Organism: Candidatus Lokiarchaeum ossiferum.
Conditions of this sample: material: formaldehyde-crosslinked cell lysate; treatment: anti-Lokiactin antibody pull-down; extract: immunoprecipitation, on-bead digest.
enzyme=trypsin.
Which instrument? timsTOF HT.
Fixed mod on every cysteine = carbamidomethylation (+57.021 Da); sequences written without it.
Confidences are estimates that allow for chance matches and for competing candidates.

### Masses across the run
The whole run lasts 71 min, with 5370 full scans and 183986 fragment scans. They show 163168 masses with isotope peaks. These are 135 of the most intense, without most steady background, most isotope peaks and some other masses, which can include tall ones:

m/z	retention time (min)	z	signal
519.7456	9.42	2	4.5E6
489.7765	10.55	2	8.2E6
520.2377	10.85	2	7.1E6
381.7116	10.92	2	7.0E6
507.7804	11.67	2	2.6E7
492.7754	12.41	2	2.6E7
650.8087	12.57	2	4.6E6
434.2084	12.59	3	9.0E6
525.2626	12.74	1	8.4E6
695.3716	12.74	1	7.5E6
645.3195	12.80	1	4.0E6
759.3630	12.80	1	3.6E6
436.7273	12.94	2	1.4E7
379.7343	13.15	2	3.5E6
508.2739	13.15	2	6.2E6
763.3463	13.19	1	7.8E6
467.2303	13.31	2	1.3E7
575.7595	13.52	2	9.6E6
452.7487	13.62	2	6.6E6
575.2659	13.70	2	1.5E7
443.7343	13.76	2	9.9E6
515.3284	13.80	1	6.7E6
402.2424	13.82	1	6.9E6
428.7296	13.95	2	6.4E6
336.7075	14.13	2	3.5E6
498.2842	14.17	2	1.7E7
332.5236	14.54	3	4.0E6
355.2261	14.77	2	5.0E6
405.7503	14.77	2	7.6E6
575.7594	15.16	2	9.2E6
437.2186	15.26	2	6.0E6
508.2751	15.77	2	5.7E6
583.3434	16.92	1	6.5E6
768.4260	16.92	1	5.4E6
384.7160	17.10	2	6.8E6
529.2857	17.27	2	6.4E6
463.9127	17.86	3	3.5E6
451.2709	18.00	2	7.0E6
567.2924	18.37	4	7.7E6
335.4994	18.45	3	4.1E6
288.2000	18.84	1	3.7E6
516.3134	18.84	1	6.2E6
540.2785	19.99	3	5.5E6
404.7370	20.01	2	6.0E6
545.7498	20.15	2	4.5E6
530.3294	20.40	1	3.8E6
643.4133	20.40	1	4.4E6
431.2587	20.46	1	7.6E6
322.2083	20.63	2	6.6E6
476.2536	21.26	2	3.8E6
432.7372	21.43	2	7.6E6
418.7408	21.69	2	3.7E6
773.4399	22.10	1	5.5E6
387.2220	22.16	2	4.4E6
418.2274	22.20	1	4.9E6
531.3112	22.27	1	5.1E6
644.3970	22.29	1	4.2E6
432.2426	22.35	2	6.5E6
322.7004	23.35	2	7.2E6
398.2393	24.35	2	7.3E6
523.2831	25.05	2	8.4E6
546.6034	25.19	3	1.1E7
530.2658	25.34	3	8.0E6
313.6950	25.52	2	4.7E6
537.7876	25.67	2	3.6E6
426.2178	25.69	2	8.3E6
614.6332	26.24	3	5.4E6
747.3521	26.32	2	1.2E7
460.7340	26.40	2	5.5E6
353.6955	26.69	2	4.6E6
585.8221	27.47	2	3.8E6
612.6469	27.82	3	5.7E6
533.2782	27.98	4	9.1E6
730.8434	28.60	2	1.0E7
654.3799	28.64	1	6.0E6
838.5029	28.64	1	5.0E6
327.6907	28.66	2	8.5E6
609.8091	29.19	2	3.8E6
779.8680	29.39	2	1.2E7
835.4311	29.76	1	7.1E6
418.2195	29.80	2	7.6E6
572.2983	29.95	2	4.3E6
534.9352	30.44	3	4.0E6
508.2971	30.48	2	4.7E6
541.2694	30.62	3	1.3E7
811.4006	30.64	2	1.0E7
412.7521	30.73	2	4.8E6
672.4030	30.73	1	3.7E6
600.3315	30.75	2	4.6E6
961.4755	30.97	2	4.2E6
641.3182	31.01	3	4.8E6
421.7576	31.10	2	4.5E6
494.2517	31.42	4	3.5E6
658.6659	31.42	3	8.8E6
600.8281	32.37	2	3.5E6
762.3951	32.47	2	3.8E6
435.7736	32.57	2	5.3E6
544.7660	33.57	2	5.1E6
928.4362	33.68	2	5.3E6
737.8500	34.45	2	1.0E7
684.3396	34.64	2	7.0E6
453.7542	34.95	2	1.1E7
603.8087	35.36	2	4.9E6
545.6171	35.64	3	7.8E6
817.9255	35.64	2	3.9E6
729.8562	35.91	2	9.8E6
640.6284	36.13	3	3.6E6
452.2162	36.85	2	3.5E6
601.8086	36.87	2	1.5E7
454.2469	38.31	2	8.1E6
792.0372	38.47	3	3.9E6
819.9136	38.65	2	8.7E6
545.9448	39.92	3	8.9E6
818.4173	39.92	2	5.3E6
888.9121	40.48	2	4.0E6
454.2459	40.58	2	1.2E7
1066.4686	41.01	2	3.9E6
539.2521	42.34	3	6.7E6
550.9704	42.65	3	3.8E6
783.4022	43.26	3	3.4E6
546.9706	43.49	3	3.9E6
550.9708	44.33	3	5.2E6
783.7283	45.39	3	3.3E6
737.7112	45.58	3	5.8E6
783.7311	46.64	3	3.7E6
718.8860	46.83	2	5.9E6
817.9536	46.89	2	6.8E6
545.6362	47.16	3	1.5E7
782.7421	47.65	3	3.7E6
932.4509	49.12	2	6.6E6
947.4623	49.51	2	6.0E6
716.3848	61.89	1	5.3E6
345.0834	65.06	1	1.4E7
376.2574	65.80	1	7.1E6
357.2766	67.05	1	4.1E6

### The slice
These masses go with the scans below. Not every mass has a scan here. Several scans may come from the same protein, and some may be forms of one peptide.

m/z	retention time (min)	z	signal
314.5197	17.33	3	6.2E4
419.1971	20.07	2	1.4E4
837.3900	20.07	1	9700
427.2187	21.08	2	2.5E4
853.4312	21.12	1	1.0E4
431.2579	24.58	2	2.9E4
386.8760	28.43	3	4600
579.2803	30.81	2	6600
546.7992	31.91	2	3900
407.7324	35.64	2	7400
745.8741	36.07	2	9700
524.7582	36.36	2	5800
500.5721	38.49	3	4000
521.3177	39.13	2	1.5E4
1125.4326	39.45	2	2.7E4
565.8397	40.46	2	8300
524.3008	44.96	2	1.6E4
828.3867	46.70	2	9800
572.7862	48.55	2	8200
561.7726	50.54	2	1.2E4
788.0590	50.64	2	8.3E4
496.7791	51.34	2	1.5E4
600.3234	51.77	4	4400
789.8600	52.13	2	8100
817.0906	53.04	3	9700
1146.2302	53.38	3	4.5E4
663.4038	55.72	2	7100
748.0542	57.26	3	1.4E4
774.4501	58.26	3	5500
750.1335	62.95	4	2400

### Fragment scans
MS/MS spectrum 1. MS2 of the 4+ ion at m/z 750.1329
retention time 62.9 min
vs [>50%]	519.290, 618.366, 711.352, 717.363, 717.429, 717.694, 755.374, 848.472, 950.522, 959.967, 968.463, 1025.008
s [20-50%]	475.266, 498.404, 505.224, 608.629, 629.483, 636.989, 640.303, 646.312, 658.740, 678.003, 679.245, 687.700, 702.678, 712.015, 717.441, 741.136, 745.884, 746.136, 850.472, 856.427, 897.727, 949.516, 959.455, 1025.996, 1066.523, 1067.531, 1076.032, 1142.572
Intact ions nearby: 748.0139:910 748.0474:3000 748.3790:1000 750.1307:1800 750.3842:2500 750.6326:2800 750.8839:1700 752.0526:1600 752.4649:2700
Fragment ions: y9^2 = 475.27, y5 = 519.29, y6 = 618.37, b19^3 = 717.36, y7 = 717.43, b19^3+i = 717.69, precursor-NH3^4 = 745.88, precursor-NH3^4+i = 746.14, y8 = 848.47, y9 = 949.52, b17-H2O^2 = 959.46, b17-NH3^2 = 959.97, b17^2 = 968.46, b18^2 = 1025.01, b19-H2O^2 = 1066.52
Best hit: GERFPLTVADYNREEGTITMVVMAIGK
Probability: 60%

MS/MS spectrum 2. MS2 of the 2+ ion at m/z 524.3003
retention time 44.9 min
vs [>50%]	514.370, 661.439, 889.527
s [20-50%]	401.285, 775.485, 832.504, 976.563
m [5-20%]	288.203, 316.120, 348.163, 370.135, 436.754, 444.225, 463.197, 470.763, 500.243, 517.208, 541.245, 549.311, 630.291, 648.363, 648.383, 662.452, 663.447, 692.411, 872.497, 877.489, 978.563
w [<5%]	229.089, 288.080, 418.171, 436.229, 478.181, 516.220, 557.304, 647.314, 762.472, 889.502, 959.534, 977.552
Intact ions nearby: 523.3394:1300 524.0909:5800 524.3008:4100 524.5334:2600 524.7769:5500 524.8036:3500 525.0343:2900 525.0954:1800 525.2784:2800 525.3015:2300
Fragment ions: y2 = 288.20, b5-NH3 = 370.14, y3 = 401.29, y8-NH3^2 = 436.75, y4 = 514.37, b6-H2O = 516.22, b6-NH3 = 517.21, b7-NH3 = 630.29, b7 = 647.31, y5 = 661.44, y6 = 775.49, y7 = 832.50, y8-NH3 = 872.50, y8 = 889.53, y9-NH3 = 959.53, y9 = 976.56
Best hit: ASGGNFLILR
Probability: 99%

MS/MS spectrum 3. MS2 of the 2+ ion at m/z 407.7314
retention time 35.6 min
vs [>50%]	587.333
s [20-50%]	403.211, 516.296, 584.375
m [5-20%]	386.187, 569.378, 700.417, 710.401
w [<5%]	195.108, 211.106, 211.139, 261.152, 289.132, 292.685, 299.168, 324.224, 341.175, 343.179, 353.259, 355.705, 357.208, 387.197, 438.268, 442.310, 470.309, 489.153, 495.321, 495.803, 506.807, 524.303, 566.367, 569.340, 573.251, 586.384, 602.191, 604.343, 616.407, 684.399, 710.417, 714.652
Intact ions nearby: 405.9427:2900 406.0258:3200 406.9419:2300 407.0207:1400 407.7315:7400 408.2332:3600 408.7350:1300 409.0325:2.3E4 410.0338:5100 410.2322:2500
Fragment ions: b2-NH3 = 211.11, y2-NH3 = 289.13, b3 = 299.17, y3-NH3 = 386.19, y3 = 403.21, y4 = 516.30, y5 = 587.33, y6 = 700.42
Best hit: NLAIPMR
Probability: 98%

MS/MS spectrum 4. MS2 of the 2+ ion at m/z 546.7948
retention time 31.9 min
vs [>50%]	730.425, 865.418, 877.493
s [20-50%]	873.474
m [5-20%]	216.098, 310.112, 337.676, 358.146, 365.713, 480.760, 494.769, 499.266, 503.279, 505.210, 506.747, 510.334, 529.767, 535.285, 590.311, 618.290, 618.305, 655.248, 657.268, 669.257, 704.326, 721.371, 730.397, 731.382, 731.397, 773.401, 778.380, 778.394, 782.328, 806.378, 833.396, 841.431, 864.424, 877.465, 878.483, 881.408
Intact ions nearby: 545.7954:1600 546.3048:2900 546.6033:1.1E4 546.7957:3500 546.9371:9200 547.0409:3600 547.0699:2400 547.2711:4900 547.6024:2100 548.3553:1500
Fragment ions: b2 = 216.10, y6^2 = 365.71, y8-NH3^2 = 494.77, y8^2 = 503.28, y4 = 510.33, y6 = 730.43, b7 = 833.40, y7 = 877.49
Best hit: SQFGYHIIK
Probability: 95%

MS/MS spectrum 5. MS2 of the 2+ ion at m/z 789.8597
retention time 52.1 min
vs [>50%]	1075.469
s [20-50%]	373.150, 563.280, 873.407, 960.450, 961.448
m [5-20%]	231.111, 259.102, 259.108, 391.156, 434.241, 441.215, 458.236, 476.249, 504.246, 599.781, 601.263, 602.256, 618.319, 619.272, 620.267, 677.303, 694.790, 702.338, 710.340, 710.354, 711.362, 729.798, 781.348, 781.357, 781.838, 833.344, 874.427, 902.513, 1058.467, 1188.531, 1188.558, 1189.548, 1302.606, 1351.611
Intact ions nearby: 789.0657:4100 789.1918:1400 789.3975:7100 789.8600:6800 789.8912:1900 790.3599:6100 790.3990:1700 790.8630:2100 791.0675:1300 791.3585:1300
Fragment ions: b2-H2O = 259.11, b3-H2O = 373.15, b3 = 391.16, y4 = 434.24, a4 = 476.25, b4 = 504.25, y5 = 563.28, b5-H2O = 601.26, b5-NH3 = 602.26, b5 = 619.27, y6 = 710.34, precursor-NH3^2 = 781.35, y7 = 873.41, y8 = 960.45, y8+i = 961.45, y9 = 1075.47, y10 = 1188.56, y11 = 1302.61
Best hit: EFNIDSYFETSAR
Probability: 99%

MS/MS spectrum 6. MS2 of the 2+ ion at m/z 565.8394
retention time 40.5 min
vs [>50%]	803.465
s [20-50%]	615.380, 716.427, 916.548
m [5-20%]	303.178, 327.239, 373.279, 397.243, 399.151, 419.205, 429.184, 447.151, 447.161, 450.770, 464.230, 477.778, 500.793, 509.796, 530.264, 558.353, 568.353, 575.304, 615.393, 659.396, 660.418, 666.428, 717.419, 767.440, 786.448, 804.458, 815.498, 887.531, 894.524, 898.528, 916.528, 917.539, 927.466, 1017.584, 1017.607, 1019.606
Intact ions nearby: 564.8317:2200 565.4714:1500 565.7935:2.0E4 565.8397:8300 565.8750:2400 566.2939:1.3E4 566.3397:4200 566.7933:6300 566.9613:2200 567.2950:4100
Fragment ions: y3 = 373.28, b4-H2O = 397.24, y11-NH3^2 = 500.79, y6 = 558.35, y7 = 615.38, y8 = 716.43, y9-NH3 = 786.45, y9 = 803.47, y10-H2O = 898.53, y10 = 916.55, y11 = 1017.58
Best hit: ITISTGGGALLK
Probability: 99%

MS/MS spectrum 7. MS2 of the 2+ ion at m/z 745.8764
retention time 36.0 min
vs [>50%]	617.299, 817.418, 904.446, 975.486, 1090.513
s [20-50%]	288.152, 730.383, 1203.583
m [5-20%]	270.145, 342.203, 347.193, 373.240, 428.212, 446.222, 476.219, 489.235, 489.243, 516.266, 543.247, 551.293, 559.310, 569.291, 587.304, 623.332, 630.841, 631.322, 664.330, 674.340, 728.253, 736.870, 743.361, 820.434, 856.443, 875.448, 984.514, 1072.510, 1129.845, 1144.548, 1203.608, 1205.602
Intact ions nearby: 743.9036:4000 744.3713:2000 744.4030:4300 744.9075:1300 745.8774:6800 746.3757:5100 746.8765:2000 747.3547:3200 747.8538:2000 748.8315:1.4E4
Fragment ions: b3-H2O = 270.15, b3 = 288.15, internal LID = 342.20, y4 = 489.24, b5 = 516.27, a6 = 559.31, b6-H2O = 569.29, b6 = 587.30, y5 = 617.30, b7 = 674.34, y6 = 730.38, precursor-H2O^2 = 736.87, b8-H2O = 743.36, y7 = 817.42, b9-H2O = 856.44, y8 = 904.45, y9 = 975.49, b10-H2O = 984.51, y10-H2O = 1072.51, y10 = 1090.51, y11 = 1203.61
Best hit: SSLIDASSIQENAR
Probability: 99%

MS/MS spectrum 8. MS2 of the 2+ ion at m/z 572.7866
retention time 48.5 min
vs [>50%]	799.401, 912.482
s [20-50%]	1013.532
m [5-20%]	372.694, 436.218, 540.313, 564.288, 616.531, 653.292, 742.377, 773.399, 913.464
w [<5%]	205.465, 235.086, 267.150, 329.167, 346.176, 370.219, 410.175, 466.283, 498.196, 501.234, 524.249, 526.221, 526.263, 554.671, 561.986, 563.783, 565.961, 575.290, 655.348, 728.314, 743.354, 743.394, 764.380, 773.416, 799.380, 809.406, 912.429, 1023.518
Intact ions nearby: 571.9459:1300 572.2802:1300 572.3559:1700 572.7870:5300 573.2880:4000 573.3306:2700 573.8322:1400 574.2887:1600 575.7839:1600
Fragment ions: b3 = 346.18, y4 = 540.31, precursor-H2O^2 = 563.78, y5 = 655.35, y6 = 742.38, y7 = 799.40, y8 = 912.48, y9 = 1013.53
Best hit: MTIGSDFFVK
Probability: 99%

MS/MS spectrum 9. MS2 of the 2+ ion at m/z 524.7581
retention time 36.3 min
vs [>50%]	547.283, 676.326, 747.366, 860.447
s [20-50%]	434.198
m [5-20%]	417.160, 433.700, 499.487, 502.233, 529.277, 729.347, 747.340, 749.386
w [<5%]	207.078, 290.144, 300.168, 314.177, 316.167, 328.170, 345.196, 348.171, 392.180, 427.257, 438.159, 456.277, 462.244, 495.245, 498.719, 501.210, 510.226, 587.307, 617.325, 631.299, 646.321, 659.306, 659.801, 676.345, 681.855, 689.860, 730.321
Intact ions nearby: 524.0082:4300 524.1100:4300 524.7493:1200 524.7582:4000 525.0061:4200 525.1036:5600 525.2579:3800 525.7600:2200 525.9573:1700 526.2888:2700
Fragment ions: y2 = 290.14, internal MLA = 316.17, internal LAEI = 427.26, y4 = 434.20, b5 = 502.23, y5-H2O = 529.28, y5 = 547.28, y6-NH3 = 659.31, y6 = 676.33, y7-H2O = 729.35, y7 = 747.37, y8 = 860.45
Best hit: GMLAEISGDR
Probability: 99%

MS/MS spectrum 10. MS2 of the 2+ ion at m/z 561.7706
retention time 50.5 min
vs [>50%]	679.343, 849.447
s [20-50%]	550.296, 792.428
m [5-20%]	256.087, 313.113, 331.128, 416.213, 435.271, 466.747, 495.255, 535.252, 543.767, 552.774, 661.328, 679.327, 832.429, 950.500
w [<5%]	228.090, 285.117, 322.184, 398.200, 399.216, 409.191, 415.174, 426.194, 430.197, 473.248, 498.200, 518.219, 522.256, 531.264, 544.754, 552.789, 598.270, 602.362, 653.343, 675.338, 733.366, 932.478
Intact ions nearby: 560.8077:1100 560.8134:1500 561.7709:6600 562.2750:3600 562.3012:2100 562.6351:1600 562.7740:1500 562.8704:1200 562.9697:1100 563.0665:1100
Fragment ions: b4-H2O = 313.11, y2 = 322.18, b4 = 331.13, b5-H2O = 426.19, y3 = 435.27, y8-H2O^2 = 466.75, y9-H2O^2 = 495.26, y4 = 550.30, precursor-H2O^2 = 552.77, y5-H2O = 661.33, y5 = 679.34, y6 = 792.43, y7-NH3 = 832.43, y7 = 849.45, y8-H2O = 932.48, y8 = 950.50
Best hit: DGTGIEDLFR
Probability: 99%

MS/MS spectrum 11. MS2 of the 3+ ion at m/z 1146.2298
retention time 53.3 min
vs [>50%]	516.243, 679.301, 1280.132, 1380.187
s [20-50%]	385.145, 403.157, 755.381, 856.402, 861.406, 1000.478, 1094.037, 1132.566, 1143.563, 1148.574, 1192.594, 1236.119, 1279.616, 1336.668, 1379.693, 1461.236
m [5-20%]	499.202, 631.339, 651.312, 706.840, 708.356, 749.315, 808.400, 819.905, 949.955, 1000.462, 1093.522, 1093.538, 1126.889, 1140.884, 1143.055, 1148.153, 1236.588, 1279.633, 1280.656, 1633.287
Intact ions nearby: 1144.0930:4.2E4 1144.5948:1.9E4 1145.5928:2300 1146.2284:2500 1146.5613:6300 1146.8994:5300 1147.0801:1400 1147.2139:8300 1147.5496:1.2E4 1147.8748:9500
Fragment ions: b4-H2O = 385.15, b4 = 403.16, b5 = 516.24, y6 = 631.34, a6 = 651.31, b6 = 679.30, y13^2 = 706.84, b7-NH3 = 749.32, y14^2 = 755.38, b8-H2O = 861.41, y18^2 = 949.96, y19^2 = 1000.48, y21^2 = 1093.52, y22^2 = 1143.06, y23^2 = 1192.59, y24^2 = 1236.12, y25^2 = 1279.63, y27^2 = 1379.69, y28^2 = 1461.24, y32^2 = 1633.29
Best hit: (+43.01)-QSSGLYSLSSVVSVTSSSQPVTCNVAHPATNTK
Probability: 40%

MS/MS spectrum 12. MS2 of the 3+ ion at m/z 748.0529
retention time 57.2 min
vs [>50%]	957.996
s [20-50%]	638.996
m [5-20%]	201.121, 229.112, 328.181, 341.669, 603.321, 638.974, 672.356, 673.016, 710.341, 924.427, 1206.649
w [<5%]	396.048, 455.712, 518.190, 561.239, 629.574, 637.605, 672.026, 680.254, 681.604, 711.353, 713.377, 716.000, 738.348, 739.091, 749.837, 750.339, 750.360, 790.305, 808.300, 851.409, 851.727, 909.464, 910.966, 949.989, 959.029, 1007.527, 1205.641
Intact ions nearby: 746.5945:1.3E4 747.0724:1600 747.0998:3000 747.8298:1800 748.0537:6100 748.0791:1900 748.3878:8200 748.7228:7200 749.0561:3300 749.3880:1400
Fragment ions: a2 = 201.12, b3 = 328.18, y10^2 = 603.32, y17^3 = 639.00, y16^2 = 909.46, b9 = 924.43, y17^2 = 958.00, y8 = 1007.53, y10 = 1205.64
Best hit: DLVPGNEQAIPTDIIEDFKK
Probability: 90%

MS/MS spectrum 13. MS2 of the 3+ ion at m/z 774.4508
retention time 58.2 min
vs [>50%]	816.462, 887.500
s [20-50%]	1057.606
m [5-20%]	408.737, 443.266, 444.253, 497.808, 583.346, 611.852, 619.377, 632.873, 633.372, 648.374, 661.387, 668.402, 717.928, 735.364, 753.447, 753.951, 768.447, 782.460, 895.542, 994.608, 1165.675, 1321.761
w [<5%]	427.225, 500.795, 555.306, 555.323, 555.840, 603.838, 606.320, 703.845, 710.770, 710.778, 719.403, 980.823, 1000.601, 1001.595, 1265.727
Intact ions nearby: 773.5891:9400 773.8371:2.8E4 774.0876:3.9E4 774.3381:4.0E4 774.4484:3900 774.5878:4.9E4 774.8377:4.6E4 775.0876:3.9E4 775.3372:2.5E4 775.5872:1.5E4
Fragment ions: y7^2 = 408.74, y4 = 443.27, y8^2 = 444.25, b9^2 = 497.81, y9^2 = 500.80, b12^2 = 583.35, y5 = 606.32, b13^2 = 632.87, b13^2+i = 633.37, b14^2 = 661.39, b15^2 = 717.93, y6 = 719.40, b16^2 = 753.45, b16^2+i = 753.95, precursor-H2O^3 = 768.45, b7 = 782.46, y7 = 816.46, y8 = 887.50, b8 = 895.54, b9 = 994.61, y10 = 1057.61, b12 = 1165.68, b14 = 1321.76
Best hit: KFPNPVVLVGGGVGIAPIYPQAK
Probability: 99%

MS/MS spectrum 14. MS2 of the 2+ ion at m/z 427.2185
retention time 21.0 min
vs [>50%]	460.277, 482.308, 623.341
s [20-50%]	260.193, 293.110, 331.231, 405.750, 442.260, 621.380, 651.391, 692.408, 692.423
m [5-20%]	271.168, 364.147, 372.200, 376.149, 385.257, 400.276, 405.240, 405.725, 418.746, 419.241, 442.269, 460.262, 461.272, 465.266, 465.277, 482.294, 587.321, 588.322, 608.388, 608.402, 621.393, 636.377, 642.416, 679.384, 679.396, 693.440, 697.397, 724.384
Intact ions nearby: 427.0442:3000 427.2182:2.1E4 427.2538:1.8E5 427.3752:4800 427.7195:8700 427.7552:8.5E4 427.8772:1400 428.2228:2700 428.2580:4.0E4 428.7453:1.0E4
Fragment ions: y2 = 260.19, y3 = 331.23, internal YEA = 364.15, b3-H2O = 376.15, y4-H2O = 442.27, y4 = 460.28, y5 = 623.34, y6 = 724.38
Best hit: ETYEAIK
Probability: 98%

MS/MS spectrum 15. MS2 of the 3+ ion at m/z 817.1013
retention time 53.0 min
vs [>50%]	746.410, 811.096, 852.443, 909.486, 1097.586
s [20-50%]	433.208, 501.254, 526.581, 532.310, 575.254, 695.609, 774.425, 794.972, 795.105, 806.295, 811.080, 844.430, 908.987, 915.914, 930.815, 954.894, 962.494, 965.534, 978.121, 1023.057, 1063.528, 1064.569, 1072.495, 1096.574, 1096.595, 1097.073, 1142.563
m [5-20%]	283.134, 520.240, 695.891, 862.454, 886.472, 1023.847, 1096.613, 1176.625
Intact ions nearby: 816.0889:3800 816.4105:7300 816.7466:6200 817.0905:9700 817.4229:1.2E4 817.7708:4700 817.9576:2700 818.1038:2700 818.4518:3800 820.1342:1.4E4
Fragment ions: b4 = 520.24, b6 = 746.41, precursor-H2O^3 = 811.10, b15^2 = 852.44, y17^2 = 908.99, y17^2+i = 909.49, y9 = 962.49, y18^2 = 965.53, y19^2 = 1023.06, y10 = 1063.53, y20^2 = 1096.57, y20^2+i = 1097.07, b10-H2O = 1142.56, y11 = 1176.63
Best hit: EKFDIIADEVIITTDDGTIGRK
Probability: 90%

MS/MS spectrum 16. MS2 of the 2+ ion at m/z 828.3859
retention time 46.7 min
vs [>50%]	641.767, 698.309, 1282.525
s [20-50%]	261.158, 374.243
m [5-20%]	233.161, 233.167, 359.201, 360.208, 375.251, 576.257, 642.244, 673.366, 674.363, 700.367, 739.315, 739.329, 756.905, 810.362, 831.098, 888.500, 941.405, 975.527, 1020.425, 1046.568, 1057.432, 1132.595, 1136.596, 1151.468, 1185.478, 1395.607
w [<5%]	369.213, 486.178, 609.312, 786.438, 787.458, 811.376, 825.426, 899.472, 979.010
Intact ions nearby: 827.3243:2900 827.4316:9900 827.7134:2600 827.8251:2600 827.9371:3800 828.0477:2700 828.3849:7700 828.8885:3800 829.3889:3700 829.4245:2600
Fragment ions: a2 = 233.17, b2 = 261.16, b3 = 374.24, y5 = 576.26, y11^2 = 641.77, y12^2 = 698.31, y6 = 739.33, y7 = 810.36, y8 = 941.41, y10 = 1185.48, y11 = 1282.53, y12 = 1395.61
Best hit: IFLPEDMAYEENGK
Probability: 99%

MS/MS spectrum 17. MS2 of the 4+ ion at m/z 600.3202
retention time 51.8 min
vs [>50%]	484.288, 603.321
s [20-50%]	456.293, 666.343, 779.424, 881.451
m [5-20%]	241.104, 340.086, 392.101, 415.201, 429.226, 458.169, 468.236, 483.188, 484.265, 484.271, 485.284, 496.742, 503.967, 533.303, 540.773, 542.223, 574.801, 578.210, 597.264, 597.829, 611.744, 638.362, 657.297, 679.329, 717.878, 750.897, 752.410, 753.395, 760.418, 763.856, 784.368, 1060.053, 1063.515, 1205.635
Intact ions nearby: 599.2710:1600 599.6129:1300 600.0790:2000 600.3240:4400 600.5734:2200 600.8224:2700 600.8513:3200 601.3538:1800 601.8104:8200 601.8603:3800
Against scan 12, this peptide measures about 156.11 Da heavier. Shared peaks include scan 12's y10 and y10^2. Moved by the same mass: that scan's b3 to 484.29 (b4 here).
Fragment ions: a4 = 456.29, b4 = 484.29, b9-NH3^2 = 496.74, b10^2 = 540.77, internal PGNEQA = 597.26, y10^2 = 603.32, b6 = 638.36, y5 = 666.34, y13-NH3^2 = 750.90, b7 = 752.41, y6 = 779.42, b8 = 881.45, b10-NH3 = 1063.52, y10 = 1205.64
Best hit: RDLVPGNEQAIPTDIIEDFKK
Probability: 90%

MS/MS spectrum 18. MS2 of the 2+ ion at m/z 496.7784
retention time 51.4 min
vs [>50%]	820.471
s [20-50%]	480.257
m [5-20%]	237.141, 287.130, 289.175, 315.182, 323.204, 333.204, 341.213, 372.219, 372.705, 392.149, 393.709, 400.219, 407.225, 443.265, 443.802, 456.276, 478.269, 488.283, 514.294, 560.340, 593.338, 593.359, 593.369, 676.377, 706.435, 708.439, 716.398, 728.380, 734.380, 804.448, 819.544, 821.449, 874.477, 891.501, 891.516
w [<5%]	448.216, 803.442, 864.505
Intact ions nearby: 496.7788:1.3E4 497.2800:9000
Fragment ions: b3 = 287.13, y2-H2O = 315.18, b4 = 400.22, y3 = 480.26, internal NLLF = 488.28, y4 = 593.34, y5 = 706.44, y6-NH3 = 803.44, y6 = 820.47, y7-NH3 = 874.48, y7 = 891.52
Best hit: TANLLFWK
Probability: 99%

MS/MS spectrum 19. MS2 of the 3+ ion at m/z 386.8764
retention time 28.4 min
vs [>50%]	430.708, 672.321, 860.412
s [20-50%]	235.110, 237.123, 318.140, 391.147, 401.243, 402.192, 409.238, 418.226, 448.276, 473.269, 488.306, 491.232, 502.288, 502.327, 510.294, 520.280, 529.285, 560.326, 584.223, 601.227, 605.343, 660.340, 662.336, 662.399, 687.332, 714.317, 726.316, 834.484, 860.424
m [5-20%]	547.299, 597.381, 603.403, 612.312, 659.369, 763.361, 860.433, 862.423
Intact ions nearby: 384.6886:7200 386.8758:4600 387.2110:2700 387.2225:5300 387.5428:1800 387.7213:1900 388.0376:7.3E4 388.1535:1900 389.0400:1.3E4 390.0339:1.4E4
Fragment ions: y7^2 = 430.71, y4 = 488.31, y6 = 763.36, y7 = 860.42
Best hit: LGKPDCIDLK
Probability: 90%

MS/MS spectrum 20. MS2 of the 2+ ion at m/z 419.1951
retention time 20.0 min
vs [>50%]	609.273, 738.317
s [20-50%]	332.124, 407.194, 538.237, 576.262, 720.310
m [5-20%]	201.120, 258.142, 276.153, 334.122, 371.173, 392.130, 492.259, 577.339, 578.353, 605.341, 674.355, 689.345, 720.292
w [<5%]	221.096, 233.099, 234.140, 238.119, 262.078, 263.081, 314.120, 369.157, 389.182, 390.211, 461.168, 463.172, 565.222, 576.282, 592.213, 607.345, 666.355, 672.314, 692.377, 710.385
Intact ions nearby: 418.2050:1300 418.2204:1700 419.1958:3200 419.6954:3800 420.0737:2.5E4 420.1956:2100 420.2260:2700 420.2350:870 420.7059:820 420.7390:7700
Fragment ions: a2 = 201.12, y2-H2O = 258.14, y2 = 276.15, internal EAM = 332.12, internal AMM = 334.12, y3-H2O = 389.18, internal MME = 392.13, y3 = 407.19, y4 = 538.24, y5 = 609.27, y6-H2O = 720.31, y6 = 738.32
Best hit: VEAMMEK
Probability: 99%

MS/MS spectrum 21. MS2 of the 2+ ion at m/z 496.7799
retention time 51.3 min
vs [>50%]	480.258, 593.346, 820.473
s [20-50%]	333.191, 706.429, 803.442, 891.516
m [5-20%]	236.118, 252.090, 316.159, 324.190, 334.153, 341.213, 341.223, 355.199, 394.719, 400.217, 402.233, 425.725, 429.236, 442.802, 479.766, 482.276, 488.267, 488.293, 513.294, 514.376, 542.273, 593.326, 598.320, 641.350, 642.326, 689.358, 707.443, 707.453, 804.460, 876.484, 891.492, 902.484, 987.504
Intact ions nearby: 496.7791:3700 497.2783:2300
The same precursor as scan 18 and at about the same time. Shared peaks include that scan's b4, y3, y4, y5, y6 and y7.
Fragment ions: y2 = 333.19, internal FW = 334.15, b4 = 400.22, y6-NH3^2 = 402.23, y3 = 480.26, precursor-NH3^2 = 488.27, b5 = 513.29, y4 = 593.35, y5 = 706.43, y6-NH3 = 803.44, y6 = 820.47, y7 = 891.52
Best hit: TANLLFWK
Probability: 99%

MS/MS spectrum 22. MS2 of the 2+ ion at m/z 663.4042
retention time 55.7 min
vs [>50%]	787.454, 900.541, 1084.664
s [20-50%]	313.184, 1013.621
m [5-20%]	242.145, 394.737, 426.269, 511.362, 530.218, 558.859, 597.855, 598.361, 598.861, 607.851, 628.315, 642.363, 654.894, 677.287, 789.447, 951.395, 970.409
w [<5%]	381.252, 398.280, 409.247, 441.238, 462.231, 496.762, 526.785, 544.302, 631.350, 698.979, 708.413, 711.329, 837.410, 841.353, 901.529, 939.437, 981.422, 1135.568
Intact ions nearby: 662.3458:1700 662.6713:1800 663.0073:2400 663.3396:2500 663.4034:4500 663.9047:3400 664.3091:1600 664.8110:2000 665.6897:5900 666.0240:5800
Fragment ions: b2 = 242.15, b3 = 313.18, b4-NH3 = 409.25, b4 = 426.27, y11-H2O^2 = 597.86, y11-NH3^2 = 598.36, precursor-NH3^2 = 654.89, y7 = 787.45, y8 = 900.54, y9 = 1013.62, y10 = 1084.66
Best hit: IQAILPTLESLK
Probability: 90%

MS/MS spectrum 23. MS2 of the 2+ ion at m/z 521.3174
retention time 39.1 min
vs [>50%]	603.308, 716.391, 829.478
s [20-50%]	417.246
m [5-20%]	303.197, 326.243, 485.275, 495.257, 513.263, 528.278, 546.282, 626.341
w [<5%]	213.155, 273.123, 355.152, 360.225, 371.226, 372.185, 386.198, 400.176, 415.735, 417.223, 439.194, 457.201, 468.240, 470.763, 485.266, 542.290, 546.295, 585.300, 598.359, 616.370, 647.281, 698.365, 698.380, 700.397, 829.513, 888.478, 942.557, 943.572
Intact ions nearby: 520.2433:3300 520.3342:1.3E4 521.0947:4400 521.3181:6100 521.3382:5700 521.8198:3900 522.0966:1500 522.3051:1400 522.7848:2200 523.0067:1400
Fragment ions: y3 = 303.20, b3 = 326.24, y4 = 360.23, y5 = 417.25, y6-H2O = 528.28, y6 = 546.30, y7-H2O = 585.30, y7 = 603.31, y8-H2O = 698.38, y8 = 716.39, y9 = 829.48, y10 = 942.56
Best hit: VLILGEGGVGK
Probability: 99%

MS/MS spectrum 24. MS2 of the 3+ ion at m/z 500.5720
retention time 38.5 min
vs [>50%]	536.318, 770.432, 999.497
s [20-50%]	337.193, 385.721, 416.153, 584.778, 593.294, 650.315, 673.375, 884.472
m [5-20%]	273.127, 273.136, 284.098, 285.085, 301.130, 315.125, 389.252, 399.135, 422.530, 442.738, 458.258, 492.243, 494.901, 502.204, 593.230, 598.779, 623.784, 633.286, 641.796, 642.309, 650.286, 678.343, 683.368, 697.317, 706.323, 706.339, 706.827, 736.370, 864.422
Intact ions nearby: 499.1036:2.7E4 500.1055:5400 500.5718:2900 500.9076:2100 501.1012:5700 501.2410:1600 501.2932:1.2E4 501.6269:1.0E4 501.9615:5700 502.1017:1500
Fragment ions: internal NW-CO = 273.14, internal NW = 301.13, b3 = 315.13, y5^2 = 337.19, y6^2 = 385.72, y3 = 389.25, internal NWD = 416.15, y7^2 = 442.74, precursor-NH3^3 = 494.90, y4 = 536.32, y9-NH3^2 = 584.78, y9^2 = 593.29, y10-NH3^2 = 641.80, y10^2 = 650.32, y5 = 673.38, y11-NH3^2 = 706.32, y11-NH3^2+i = 706.83, y6 = 770.43, y7 = 884.47, y8 = 999.50
Best hit: AENWDNPHFTIR
Probability: 99%

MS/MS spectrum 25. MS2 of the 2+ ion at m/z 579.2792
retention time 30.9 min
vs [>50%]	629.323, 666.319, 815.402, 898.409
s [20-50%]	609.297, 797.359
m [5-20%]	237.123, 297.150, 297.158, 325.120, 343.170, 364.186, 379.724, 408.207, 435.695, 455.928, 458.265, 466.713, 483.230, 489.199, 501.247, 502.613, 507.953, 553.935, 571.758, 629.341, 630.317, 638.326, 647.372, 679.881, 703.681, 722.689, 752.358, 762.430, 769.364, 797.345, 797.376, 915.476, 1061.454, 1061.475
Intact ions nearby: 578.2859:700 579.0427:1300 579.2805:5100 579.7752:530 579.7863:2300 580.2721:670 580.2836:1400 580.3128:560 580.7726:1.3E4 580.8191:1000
Fragment ions: y7^2 = 408.21, y4 = 458.27, y6 = 629.32, a8 = 769.36, b8 = 797.36, y7 = 815.40
Best hit: EGGVWGNPDVK
Probability: 90%

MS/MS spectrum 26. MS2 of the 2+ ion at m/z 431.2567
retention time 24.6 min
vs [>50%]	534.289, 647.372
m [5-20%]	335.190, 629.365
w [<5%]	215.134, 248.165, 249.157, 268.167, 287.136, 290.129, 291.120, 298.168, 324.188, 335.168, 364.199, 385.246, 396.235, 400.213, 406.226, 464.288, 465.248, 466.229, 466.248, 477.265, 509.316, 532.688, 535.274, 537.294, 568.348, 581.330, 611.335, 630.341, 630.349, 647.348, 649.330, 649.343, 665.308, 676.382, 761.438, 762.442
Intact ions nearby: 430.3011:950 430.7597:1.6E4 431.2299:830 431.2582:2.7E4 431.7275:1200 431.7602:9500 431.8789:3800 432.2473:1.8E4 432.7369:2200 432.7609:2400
Fragment ions: y2 = 248.17, internal QSA = 287.14, y6^2 = 324.19, y4 = 406.23, y5 = 534.29, y6-H2O = 629.37, y6-NH3 = 630.35, y6 = 647.37
Best hit: TLIQSAKT
Probability: 95%

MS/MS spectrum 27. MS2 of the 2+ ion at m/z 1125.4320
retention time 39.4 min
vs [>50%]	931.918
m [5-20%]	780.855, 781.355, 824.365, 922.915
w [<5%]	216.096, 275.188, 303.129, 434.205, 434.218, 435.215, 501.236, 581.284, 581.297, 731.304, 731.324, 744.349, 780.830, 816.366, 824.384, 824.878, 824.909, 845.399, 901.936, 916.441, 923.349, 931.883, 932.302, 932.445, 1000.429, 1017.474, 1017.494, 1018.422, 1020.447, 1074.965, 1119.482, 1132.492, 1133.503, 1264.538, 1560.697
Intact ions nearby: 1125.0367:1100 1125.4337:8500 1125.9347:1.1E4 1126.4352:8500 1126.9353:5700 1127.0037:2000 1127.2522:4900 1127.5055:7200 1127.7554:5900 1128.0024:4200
Fragment ions: nothing assigned
Best hit: no confident match

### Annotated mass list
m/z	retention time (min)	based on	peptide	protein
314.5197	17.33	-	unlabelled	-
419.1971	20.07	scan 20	VEAMMEK	OsmC family peroxiredoxin (A0ABY6HMS8)
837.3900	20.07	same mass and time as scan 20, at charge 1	VEAMMEK	OsmC family peroxiredoxin (A0ABY6HMS8)
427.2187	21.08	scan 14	ETYEAIK	OsmC family peroxiredoxin (A0ABY6HMS8)
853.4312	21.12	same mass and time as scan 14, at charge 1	ETYEAIK	OsmC family peroxiredoxin (A0ABY6HMS8)
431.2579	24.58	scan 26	TLIQSAKT	Phosphoglycerate kinase (A0ABY6HXD5)
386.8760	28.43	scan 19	LGKPDCIDLK	Phosphoglycerate kinase (A0ABY6HXD5)
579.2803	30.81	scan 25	EGGVWGNPDVK	GTP-binding protein (A0ABY6HUQ5)
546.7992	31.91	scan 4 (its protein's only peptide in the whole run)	SQFGYHIIK	Foldase protein PrsA (A0ABY6HSN9) (rests on one peptide)
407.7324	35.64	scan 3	NLAIPMR	Cadherin domain-containing protein (A0ABY6HXZ3)
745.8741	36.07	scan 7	SSLIDASSIQENAR	Cadherin domain-containing protein (A0ABY6HXZ3)
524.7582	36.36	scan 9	GMLAEISGDR	Histidine kinase N-terminal 7TM region domain-containing protein (A0ABY6HU69)
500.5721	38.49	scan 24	AENWDNPHFTIR	Cadherin domain-containing protein (A0ABY6HXZ3)
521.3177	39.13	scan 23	VLILGEGGVGK	GTP-binding protein (A0ABY6HUQ5)
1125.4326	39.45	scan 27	unlabelled	-
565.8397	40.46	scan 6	ITISTGGGALLK	Phosphoglycerate kinase (A0ABY6HXD5)
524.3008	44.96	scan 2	ASGGNFLILR	Sulfide dehydrogenase subunit beta (A0ABY6HUQ4)
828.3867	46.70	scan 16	IFLPEDMAYEENGK	Phosphoglycerate kinase (A0ABY6HXD5)
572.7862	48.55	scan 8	MTIGSDFFVK	GTP-binding protein (A0ABY6HUQ5)
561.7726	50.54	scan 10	DGTGIEDLFR	GTP-binding protein (A0ABY6HUQ5)
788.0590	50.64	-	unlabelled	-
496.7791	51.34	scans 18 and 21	TANLLFWK	Sulfide dehydrogenase subunit beta (A0ABY6HUQ4)
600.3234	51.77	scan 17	RDLVPGNEQAIPTDIIEDFKK	GTP-binding protein (A0ABY6HUQ5)
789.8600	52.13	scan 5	EFNIDSYFETSAR	GTP-binding protein (A0ABY6HUQ5)
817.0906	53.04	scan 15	EKFDIIADEVIITTDDGTIGRK	Sulfide dehydrogenase subunit beta (A0ABY6HUQ4)
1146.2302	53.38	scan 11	(+43.01)-QSSGLYSLSSVVSVTSSSQPVTCNVAHPATNTK (only a guess)	-
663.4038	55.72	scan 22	IQAILPTLESLK	Phosphoglycerate kinase (A0ABY6HXD5)
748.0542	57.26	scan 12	DLVPGNEQAIPTDIIEDFKK	GTP-binding protein (A0ABY6HUQ5)
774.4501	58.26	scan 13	KFPNPVVLVGGGVGIAPIYPQAK	Sulfide dehydrogenase subunit beta (A0ABY6HUQ4)
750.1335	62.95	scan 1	GERFPLTVADYNREEGTITMVVMAIGK (uncertain)	Sulfide dehydrogenase subunit beta (A0ABY6HUQ4), if the peptide is right

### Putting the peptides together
- Scans 2, 13, 15, 18 and 21: 4 peptides of Sulfide dehydrogenase subunit beta (NEF87_003530, A0ABY6HUQ4). These scans cover residues 31-40, 100-122 and 139-168 of its 299 residues. Scan 1 may belong here too.
- Scans 3, 7 and 24: 3 peptides of Cadherin domain-containing protein (NEF87_004677, A0ABY6HXZ3). These scans cover residues 378-389, 467-473 and 507-520 of its 1223 residues.
- Scans 5, 8, 10, 12, 17, 23 and 25: 7 peptides of GTP-binding protein (NEF87_003528, A0ABY6HUQ5). These scans cover residues 24-34, 52-61, 125-135 and 143-186 of its 199 residues.
- Scans 6, 16, 19, 22 and 26: 5 peptides of Phosphoglycerate kinase (NEF87_004365, A0ABY6HXD5). These scans cover residues 42-53, 66-75, 269-282, 311-318 and 374-385 of its 404 residues.
- Scans 14 and 20: 2 peptides of OsmC family peroxiredoxin (NEF87_001101, A0ABY6HMS8). These scans cover residues 9-15 and 138-144 of its 171 residues.